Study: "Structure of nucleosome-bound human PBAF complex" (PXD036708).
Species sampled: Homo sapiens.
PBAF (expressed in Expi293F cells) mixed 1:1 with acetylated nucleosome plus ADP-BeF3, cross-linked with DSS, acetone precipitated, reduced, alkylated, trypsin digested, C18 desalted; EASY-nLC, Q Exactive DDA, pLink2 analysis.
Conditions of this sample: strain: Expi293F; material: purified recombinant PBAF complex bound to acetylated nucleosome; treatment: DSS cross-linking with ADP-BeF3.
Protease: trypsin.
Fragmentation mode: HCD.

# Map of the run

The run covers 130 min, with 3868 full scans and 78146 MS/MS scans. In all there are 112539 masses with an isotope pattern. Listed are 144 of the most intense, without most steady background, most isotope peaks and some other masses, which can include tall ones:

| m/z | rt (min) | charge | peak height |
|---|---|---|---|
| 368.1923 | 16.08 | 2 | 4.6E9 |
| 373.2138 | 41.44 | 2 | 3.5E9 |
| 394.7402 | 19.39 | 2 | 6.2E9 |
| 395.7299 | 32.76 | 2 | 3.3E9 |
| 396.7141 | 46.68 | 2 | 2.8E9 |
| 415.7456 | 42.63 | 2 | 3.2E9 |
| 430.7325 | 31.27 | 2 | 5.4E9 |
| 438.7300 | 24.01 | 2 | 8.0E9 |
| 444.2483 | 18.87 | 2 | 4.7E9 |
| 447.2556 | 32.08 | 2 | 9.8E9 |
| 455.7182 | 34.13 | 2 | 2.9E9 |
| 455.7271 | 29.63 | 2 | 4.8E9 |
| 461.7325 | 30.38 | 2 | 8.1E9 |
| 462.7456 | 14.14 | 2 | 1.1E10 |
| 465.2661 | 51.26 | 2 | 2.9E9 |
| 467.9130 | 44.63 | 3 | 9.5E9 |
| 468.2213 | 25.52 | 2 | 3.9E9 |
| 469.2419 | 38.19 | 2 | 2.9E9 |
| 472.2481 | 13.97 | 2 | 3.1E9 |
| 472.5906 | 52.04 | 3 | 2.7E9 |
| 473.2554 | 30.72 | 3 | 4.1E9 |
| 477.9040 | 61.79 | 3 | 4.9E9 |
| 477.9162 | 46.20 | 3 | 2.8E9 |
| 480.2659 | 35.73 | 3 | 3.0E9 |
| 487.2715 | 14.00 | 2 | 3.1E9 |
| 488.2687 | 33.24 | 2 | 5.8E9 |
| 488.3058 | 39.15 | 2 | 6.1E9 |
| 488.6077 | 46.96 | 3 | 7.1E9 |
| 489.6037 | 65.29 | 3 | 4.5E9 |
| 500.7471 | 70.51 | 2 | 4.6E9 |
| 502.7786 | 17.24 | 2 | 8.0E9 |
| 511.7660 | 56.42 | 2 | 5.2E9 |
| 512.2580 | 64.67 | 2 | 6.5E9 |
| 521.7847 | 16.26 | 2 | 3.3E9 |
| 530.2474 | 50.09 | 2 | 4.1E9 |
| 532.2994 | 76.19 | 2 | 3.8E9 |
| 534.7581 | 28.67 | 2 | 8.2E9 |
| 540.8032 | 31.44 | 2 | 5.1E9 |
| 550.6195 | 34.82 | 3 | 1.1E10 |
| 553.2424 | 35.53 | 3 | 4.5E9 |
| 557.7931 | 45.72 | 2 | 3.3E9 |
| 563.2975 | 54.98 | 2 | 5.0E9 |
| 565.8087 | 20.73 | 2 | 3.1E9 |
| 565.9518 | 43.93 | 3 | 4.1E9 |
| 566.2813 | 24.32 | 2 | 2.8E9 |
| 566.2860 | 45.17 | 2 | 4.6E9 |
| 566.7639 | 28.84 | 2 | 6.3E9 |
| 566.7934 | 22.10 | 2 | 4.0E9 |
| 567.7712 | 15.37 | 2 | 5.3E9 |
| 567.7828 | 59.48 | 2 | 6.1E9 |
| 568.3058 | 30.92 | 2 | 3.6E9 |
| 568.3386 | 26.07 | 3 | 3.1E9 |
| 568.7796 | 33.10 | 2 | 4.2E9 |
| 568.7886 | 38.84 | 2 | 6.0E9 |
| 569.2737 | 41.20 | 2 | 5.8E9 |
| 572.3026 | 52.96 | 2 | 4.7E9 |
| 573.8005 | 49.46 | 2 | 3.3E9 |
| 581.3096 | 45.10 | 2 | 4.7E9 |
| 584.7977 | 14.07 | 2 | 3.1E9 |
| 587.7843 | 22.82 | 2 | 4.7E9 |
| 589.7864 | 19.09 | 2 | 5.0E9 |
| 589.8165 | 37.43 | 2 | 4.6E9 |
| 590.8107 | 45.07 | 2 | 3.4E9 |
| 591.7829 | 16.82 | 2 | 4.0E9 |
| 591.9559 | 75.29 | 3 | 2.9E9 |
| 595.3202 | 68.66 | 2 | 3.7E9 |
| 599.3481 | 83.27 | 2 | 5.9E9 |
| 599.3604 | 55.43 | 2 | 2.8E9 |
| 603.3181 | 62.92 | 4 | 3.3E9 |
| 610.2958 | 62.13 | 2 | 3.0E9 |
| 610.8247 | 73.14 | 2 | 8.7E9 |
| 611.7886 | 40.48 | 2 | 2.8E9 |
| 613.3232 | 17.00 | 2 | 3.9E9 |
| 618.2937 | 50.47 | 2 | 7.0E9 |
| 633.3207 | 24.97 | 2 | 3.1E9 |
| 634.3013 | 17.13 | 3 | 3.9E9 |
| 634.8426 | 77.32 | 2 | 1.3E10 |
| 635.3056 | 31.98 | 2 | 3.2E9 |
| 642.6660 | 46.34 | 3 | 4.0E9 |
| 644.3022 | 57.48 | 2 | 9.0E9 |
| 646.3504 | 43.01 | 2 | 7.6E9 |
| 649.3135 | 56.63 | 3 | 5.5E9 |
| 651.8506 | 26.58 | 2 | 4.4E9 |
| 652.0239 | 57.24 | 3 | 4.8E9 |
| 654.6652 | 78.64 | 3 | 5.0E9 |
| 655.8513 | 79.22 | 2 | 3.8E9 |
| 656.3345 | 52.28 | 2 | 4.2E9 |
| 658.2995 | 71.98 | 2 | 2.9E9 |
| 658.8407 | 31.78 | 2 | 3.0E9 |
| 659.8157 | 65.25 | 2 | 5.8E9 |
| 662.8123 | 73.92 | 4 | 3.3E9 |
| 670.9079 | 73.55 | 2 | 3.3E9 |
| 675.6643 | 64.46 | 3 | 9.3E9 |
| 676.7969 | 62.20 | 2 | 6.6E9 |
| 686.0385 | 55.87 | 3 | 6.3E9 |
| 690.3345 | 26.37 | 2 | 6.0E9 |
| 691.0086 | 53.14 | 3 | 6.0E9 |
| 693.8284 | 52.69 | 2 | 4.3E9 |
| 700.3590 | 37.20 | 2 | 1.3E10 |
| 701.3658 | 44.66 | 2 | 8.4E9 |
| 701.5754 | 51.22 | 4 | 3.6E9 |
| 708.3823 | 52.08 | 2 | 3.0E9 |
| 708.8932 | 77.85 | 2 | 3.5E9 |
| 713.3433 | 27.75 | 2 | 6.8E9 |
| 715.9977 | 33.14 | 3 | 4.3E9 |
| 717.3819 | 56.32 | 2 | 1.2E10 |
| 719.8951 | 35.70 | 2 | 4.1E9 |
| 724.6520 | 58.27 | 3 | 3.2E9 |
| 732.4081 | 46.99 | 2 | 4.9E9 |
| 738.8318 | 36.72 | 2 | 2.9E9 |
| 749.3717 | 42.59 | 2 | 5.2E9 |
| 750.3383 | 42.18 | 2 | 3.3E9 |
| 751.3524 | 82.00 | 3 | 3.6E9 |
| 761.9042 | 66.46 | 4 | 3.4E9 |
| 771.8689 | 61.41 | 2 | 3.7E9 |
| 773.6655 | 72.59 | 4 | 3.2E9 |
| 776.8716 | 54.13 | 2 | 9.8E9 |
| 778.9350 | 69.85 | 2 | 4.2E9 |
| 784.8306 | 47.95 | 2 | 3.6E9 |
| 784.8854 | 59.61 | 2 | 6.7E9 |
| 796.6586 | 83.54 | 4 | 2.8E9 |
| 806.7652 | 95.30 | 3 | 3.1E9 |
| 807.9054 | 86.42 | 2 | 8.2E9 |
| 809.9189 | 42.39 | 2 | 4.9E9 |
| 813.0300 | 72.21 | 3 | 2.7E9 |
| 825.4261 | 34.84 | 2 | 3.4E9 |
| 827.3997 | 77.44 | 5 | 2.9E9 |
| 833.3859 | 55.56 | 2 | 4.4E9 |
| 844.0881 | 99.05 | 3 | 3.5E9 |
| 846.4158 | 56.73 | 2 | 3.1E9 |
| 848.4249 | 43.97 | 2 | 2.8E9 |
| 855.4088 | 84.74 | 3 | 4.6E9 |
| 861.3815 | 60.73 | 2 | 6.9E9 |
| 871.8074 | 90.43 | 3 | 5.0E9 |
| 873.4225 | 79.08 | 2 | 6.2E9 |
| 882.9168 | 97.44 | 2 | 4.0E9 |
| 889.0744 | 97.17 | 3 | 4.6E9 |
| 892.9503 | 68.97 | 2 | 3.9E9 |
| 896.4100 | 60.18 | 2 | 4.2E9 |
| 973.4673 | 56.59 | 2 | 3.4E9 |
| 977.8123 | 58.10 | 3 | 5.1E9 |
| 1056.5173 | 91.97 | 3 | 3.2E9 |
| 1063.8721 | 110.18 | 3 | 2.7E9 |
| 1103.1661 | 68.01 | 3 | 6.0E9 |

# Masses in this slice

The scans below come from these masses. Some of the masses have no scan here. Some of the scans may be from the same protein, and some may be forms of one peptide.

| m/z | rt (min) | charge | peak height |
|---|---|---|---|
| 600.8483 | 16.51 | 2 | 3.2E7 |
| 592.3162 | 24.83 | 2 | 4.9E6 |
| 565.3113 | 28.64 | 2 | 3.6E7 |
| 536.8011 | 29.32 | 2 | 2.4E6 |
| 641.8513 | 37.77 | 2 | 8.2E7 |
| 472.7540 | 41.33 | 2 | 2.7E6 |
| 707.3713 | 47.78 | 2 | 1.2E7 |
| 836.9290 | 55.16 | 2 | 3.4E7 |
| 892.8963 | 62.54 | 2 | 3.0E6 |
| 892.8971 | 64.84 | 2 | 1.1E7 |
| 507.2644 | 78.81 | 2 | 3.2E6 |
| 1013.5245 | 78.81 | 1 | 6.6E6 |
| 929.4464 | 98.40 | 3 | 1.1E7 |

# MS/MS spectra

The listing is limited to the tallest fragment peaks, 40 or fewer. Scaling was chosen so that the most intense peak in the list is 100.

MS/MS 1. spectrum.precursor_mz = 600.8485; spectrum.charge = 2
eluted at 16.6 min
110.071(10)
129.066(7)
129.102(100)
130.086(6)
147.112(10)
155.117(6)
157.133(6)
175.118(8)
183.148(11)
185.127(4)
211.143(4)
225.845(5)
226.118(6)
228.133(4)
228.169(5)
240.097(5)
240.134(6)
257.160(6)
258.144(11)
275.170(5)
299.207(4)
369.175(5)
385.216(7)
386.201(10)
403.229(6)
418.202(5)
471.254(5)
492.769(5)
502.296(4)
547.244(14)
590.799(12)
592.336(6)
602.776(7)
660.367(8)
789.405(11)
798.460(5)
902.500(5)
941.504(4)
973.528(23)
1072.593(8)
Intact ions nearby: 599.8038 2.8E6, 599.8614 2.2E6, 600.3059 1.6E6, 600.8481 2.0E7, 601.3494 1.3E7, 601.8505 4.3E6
Ions assigned:
y1 +K 147.112
y2 +Q 275.170
y3 +Q 403.229
y4 +V 502.296
y6 +SA 660.367
y7 +E 789.405
y8 +I 902.500
y9 +A 973.528
y10 +V 1072.593
b2 +KV 228.169
b3 +A 299.207
b8 798.460
y1-H2O 129.102
y1-NH3 130.086
y2-H2O 257.160
y2-NH3 258.144
y3-H2O 385.216
y3-NH3 386.201
b2-NH3 211.143
precursor-NH3 2+ 592.336
Putative IDs: {"KVAIESAVQQK": 0.99}
From: AT-rich interactive domain-containing protein 2 (ARID2, Q68CP9)

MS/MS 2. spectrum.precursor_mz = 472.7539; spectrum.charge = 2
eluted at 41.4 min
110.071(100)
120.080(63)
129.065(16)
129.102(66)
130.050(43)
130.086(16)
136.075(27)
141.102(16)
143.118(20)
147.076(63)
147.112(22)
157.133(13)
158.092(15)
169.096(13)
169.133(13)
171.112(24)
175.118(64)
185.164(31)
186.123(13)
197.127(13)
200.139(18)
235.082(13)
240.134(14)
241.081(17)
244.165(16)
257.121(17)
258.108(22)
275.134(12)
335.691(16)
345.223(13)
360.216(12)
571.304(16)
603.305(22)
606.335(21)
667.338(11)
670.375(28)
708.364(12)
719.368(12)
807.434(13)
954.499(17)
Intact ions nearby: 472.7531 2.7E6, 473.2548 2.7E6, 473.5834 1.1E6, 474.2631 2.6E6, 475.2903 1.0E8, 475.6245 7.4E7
Ions assigned:
y1 +Q 147.076
y2 +Q 275.134
b2 +VA 171.112
b6 571.304
b7 +V 670.375
y1-H2O 129.065
y1-NH3 130.050
y2-NH3 258.108
a2 143.118
Putative IDs: {"VAIESAVQQ": 0.99}
From: AT-rich interactive domain-containing protein 2 (ARID2, Q68CP9)

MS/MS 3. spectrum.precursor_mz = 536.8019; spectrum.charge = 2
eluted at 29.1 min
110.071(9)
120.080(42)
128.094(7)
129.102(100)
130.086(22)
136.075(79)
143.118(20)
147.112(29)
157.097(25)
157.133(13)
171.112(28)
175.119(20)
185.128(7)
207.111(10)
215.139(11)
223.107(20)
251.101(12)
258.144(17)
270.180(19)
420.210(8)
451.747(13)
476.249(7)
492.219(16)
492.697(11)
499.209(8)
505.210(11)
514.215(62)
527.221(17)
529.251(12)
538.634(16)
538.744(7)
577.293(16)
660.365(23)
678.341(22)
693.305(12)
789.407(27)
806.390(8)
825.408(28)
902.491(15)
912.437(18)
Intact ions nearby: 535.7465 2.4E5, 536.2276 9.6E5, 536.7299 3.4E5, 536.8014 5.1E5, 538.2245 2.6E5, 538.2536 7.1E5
Against scan 1, the neutral mass is about 128.09 Da lighter. Recurring here: that scan's y1, y6, y7 and y8. Moved by the same mass: scan 1's b3 to 171.112 (b2 here).
Ions assigned:
y1 +K 147.112
y6 660.365
y7 +E 789.407
y8 +I 902.491
y8 2+ 451.747
b2 +VA 171.112
y1-H2O 129.102
y1-NH3 130.086
y2-NH3 258.144
a2 143.118
Putative IDs: {"VAIESAVQQK": 0.90}
From: AT-rich interactive domain-containing protein 2 (ARID2, Q68CP9)

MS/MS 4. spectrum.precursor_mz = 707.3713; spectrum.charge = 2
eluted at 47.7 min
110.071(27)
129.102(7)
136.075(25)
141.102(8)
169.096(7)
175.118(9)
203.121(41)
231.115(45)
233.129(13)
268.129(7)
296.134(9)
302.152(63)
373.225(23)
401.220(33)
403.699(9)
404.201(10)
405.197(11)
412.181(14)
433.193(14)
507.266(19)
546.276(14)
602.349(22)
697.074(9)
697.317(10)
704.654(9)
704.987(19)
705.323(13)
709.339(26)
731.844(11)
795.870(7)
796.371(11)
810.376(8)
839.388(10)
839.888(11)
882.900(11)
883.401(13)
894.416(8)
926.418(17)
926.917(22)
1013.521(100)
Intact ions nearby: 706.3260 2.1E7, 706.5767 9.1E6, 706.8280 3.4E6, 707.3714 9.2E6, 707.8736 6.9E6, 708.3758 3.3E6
Ions assigned:
y6 602.349
y11 1013.521
y11 2+ 507.266
b2 +MV 231.115
b3 +A 302.152
b4 +V 401.220
y1-H2O 129.102
a2 203.121
a4 373.225
int(PA-CO) 141.102
int(PA) 169.096
int(PAGAD) 412.181
Putative IDs: {"MVAVPAGADPSTVAK": 0.75}
From: AT-rich interactive domain-containing protein 2 (ARID2, Q68CP9), if the peptide is right

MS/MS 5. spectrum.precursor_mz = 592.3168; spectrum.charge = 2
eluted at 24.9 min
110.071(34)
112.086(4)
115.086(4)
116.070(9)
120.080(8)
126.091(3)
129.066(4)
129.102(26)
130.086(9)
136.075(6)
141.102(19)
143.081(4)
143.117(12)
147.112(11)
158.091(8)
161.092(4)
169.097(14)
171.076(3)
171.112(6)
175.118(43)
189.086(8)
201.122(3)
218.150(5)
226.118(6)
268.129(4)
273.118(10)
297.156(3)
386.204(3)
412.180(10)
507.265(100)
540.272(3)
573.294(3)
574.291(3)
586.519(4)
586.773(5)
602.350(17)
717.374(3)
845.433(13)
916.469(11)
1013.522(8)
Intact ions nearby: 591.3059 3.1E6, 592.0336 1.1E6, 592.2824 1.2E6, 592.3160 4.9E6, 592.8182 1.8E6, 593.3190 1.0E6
Ions assigned:
y1 +K 147.112
y2 +A 218.150
y6 602.350
y7 +D 717.374
y9 +GA 845.433
y10 +A 916.469
y11 +P 1013.522
y11 2+ 507.265
b2 +AV 171.112
y1-H2O 129.102
y1-NH3 130.086
y2-NH3 201.122
a2 143.117
int(AG) 129.066
int(PA-CO) 141.102
int(ST-CO) 161.092
int(PA) 169.097
int(ST-H2O) 171.076
int(ST) 189.086
int(PAG) 226.118
int(PAGA) 297.156
int(PAGAD) 412.180
Putative IDs: {"AVPAGADPSTVAK": 0.99}
From: AT-rich interactive domain-containing protein 2 (ARID2, Q68CP9)

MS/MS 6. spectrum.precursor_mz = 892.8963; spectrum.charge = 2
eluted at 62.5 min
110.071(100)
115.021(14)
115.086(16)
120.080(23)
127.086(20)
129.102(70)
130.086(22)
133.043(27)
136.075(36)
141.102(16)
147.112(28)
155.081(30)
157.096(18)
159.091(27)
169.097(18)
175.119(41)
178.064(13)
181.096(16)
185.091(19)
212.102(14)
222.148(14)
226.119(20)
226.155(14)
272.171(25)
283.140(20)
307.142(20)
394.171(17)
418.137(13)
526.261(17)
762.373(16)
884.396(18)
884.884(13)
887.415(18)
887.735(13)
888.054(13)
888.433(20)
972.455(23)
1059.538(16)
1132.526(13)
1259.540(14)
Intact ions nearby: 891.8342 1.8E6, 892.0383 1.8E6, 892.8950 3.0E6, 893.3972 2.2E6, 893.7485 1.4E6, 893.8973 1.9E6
Ions assigned:
y1 +K 147.112
y2 +C[Carbamidomethyl] 307.142
y3 +S 394.171
y9 1259.540
b2 +KP 226.155
b5 +GQN[Deamidated] 526.261
y1-H2O 129.102
y1-NH3 130.086
int(PGQ) 283.140
immonium F 120.080
immonium C(cam) 133.043
immonium W 159.091
Putative IDs: {"KPGQN[Deamidated]FMC[Carbamidomethyl]LWQSC[Carbamidomethyl]K": 0.75}
From: AT-rich interactive domain-containing protein 2 (ARID2, Q68CP9), if the peptide is right

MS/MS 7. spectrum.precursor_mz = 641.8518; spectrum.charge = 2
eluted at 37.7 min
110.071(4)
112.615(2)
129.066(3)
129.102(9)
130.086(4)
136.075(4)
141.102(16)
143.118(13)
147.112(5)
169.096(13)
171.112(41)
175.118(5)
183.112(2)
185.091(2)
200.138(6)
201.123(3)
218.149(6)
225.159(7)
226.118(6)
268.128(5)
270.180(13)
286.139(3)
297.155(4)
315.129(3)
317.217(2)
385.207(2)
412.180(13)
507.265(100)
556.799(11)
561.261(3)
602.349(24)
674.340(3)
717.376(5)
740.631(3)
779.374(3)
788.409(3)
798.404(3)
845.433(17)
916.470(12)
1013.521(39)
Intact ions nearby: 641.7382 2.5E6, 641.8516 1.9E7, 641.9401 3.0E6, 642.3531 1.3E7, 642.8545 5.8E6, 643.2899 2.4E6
Relative to scan 5, this peptide measures about 99.07 Da heavier. Recurring here: that scan's y1, y2, y6, y7, y9, y10, y11 and y11 2+. Shifted by that mass: scan 5's b2 to 270.180 (b3 here).
Ions assigned:
y1 +K 147.112
y2 +A 218.149
y3 +V 317.217
y6 +PST 602.349
y7 +D 717.376
y8 +A 788.409
y9 +G 845.433
y10 +A 916.470
y11 +P 1013.521
y11 2+ 507.265
y12 2+ +V 556.799
b2 +VA 171.112
b3 +V 270.180
y1-H2O 129.102
y1-NH3 130.086
y2-H2O 200.138
y2-NH3 201.123
a2 143.118
int(AG) 129.066
int(PA-CO) 141.102
int(PA) 169.096
int(PS) 185.091
int(PAG) 226.118
int(PST-H2O) 268.128
int(PST) 286.139
int(PAGA) 297.155
int(AGAD) 315.129
int(PSTV) 385.207
int(PAGAD) 412.180
Putative IDs: {"VAVPAGADPSTVAK": 0.99}
From: AT-rich interactive domain-containing protein 2 (ARID2, Q68CP9)

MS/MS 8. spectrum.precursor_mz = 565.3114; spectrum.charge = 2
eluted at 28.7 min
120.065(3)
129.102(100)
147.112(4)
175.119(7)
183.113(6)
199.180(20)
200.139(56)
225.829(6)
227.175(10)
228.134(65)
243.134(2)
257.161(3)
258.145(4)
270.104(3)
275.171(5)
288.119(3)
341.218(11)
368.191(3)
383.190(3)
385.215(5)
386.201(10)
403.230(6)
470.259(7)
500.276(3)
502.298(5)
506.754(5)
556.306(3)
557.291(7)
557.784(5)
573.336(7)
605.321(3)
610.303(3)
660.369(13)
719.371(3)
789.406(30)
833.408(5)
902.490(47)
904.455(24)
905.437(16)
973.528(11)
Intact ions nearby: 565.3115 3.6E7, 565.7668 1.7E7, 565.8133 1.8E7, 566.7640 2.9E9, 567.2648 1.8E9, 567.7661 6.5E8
Against scan 3, this peptide measures about 57.02 Da heavier. Shared peaks include scan 3's y1, y6, y7 and y8. Moved by the same mass: that scan's b2 to 228.134.
Ions assigned:
y1 +K 147.112
y2 +Q 275.171
y3 +Q 403.230
y4 +V 502.298
y5 +A 573.336
y6 +S 660.369
y7 +E 789.406
y8 +I 902.490
y9 +A 973.528
b2 +[Carbamidomethyl]-VA 228.134
b3 +I 341.218
b4 +E 470.259
b5 +S 557.291
y2-H2O 257.161
y2-NH3 258.145
y3-H2O 385.215
y3-NH3 386.201
a1 129.102
a2 200.139
precursor-H2O 2+ 556.306
int(IE) 243.134
int(ESA) 288.119
Putative IDs: {"[Carbamidomethyl]-VAIESAVQQK": 0.90}
From: AT-rich interactive domain-containing protein 2 (ARID2, Q68CP9)

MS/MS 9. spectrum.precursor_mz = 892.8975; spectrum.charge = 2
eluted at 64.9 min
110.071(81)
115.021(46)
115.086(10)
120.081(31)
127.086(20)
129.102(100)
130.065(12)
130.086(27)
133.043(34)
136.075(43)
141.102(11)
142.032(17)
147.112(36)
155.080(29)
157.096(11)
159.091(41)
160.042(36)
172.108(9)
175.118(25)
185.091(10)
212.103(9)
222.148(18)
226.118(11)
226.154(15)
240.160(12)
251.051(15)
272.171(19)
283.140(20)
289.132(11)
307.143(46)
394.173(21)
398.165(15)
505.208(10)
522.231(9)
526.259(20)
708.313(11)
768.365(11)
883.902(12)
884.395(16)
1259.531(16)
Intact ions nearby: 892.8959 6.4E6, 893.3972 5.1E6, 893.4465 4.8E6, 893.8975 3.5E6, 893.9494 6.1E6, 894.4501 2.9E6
Ions assigned:
y1 +K 147.112
y2 +C[Carbamidomethyl] 307.143
y3 +S 394.173
y4 +Q 522.231
y5 +W 708.313
y9 1259.531
b2 +KP 226.154
b5 +GQN[Deamidated] 526.259
y1-H2O 129.102
y1-NH3 130.086
y2-H2O 289.132
y4-NH3 505.208
int(PGQ) 283.140
int(PGQN[Deamidated]) 398.165
immonium F 120.081
immonium C(cam) 133.043
immonium W 159.091
Putative IDs: {"KPGQN[Deamidated]FMC[Carbamidomethyl]LWQSC[Carbamidomethyl]K": 0.95}
From: AT-rich interactive domain-containing protein 2 (ARID2, Q68CP9)

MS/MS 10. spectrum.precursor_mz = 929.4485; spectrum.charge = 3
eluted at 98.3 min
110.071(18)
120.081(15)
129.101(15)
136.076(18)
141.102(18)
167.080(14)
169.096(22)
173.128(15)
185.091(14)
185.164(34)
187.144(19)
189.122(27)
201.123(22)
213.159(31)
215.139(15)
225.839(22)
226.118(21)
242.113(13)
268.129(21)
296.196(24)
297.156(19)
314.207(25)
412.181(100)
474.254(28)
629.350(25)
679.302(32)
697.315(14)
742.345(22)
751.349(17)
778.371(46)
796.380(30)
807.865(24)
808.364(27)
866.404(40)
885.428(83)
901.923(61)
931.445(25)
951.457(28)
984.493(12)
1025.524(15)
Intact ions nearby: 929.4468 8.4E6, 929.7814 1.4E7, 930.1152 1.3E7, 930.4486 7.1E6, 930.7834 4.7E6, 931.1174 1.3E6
Ions assigned:
y2 +VA 189.122
y5 +PST 474.254
y10 885.428
y11 +V 984.493
b2 +IV 213.159
b3 +T 314.207
b6 +ISD 629.350
b10 1025.524
b3-H2O 296.196
a2 185.164
int(PAG) 226.118
int(PAGA) 297.156
int(PAGAD) 412.181
Putative IDs: {"IVTISDPNNAGC[Carbamidomethyl]SATMVAVPAGADPSTVA": 0.90}
From: AT-rich interactive domain-containing protein 2 (ARID2, Q68CP9)

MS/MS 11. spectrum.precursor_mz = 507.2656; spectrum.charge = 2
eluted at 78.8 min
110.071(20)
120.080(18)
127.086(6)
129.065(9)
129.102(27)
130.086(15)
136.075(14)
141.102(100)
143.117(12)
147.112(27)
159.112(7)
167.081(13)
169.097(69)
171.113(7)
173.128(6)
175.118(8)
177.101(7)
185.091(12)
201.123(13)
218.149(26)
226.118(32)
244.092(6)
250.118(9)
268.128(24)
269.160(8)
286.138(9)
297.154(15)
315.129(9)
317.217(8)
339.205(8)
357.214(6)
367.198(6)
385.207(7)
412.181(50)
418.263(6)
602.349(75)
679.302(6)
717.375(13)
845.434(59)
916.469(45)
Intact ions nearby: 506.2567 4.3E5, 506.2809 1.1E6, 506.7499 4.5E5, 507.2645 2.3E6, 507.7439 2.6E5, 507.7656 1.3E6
Relative to scan 5, this peptide measures about 170.10 Da lighter. Shared peaks include that scan's y1, y2, y6, y7, y9 and y10.
Ions assigned:
y1 +K 147.112
y2 +A 218.149
y3 +V 317.217
y4 +T 418.263
y6 +PS 602.349
y7 +D 717.375
y9 +GA 845.434
y10 +A 916.469
b2 +PA 169.097
b3 +G 226.118
b4 +A 297.154
b5 +D 412.181
y1-H2O 129.102
y1-NH3 130.086
y2-NH3 201.123
b8-H2O 679.302
a2 141.102
a4 269.160
int(AG) 129.065
int(VA-CO) 143.117
int(PS-H2O) 167.081
int(VA) 171.113
int(PS) 185.091
int(GAD) 244.092
int(PST-H2O) 268.128
int(PST) 286.138
int(AGAD) 315.129
int(PSTV) 385.207
Putative IDs: {"PAGADPSTVAK": 0.99}
From: AT-rich interactive domain-containing protein 2 (ARID2, Q68CP9)

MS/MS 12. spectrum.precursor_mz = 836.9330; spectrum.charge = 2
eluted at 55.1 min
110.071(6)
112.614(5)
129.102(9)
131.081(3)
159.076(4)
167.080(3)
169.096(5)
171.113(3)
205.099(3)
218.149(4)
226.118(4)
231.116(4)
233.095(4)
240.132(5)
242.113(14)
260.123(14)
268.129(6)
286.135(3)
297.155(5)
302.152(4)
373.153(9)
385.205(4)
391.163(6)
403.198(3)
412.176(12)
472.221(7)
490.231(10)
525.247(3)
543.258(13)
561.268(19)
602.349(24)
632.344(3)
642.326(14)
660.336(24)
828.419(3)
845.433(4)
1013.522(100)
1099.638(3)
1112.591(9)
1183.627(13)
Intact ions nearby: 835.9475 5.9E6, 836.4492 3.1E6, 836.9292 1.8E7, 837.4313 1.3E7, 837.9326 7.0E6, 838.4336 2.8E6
Relative to scan 7, the neutral mass is about 390.16 Da heavier. Shared peaks include that scan's y2, y6, y9 and y11. Shifted by that mass: scan 7's b2 to 561.268 (b6 here), b3 to 660.336 (b7 here).
Ions assigned:
y2 +AK 218.149
y6 602.349
y9 +GAD 845.433
y11 +PA 1013.522
y12 +V 1112.591
y13 +A 1183.627
b2 +SA 159.076
b3 +T 260.123
b4 +M 391.163
b5 +V 490.231
b6 +A 561.268
b7 +V 660.336
b9 +PA 828.419
y1-H2O 129.102
b3-H2O 242.113
b4-H2O 373.153
b5-H2O 472.221
b6-H2O 543.258
b7-H2O 642.326
a2 131.081
a7 632.344
int(PA) 169.096
int(VA) 171.113
int(TM-CO) 205.099
int(PAG) 226.118
int(MV) 231.116
int(TM) 233.095
int(PAGA) 297.155
int(MVA) 302.152
int(PSTV) 385.205
int(ATMV) 403.198
Putative IDs: {"SATMVAVPAGADPSTVAK": 0.90}
From: AT-rich interactive domain-containing protein 2 (ARID2, Q68CP9)

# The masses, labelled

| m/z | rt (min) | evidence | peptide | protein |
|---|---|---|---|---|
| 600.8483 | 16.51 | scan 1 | KVAIESAVQQK | ARID2 |
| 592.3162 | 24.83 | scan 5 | AVPAGADPSTVAK | ARID2 |
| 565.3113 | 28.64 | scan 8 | [Carbamidomethyl]-VAIESAVQQK | ARID2 |
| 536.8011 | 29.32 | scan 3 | VAIESAVQQK | ARID2 |
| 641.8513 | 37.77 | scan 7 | VAVPAGADPSTVAK | ARID2 |
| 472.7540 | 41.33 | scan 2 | VAIESAVQQ | ARID2 |
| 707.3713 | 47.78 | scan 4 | MVAVPAGADPSTVAK (uncertain) | ARID2, if the peptide is right |
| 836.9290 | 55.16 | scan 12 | SATMVAVPAGADPSTVAK | ARID2 |
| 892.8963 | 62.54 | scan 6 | KPGQN[Deamidated]FMC[Carbamidomethyl]LWQSC[Carbamidomethyl]K (uncertain) | ARID2, if the peptide is right |
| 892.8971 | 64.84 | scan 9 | KPGQN[Deamidated]FMC[Carbamidomethyl]LWQSC[Carbamidomethyl]K | ARID2 |
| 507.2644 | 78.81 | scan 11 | PAGADPSTVAK | ARID2 |
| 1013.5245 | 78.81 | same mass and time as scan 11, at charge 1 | PAGADPSTVAK | ARID2 |
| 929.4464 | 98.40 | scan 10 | IVTISDPNNAGC[Carbamidomethyl]SATMVAVPAGADPSTVA | ARID2 |

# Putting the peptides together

- Scans 1, 2, 3, 5, 7, 8, 9, 10, 11 and 12: 9 peptides of AT-rich interactive domain-containing protein 2 (ARID2, Q68CP9). These scans cover residues 1538-1577 and 1627-1640 of its 1835 residues. Scans 4 and 6 may belong here too.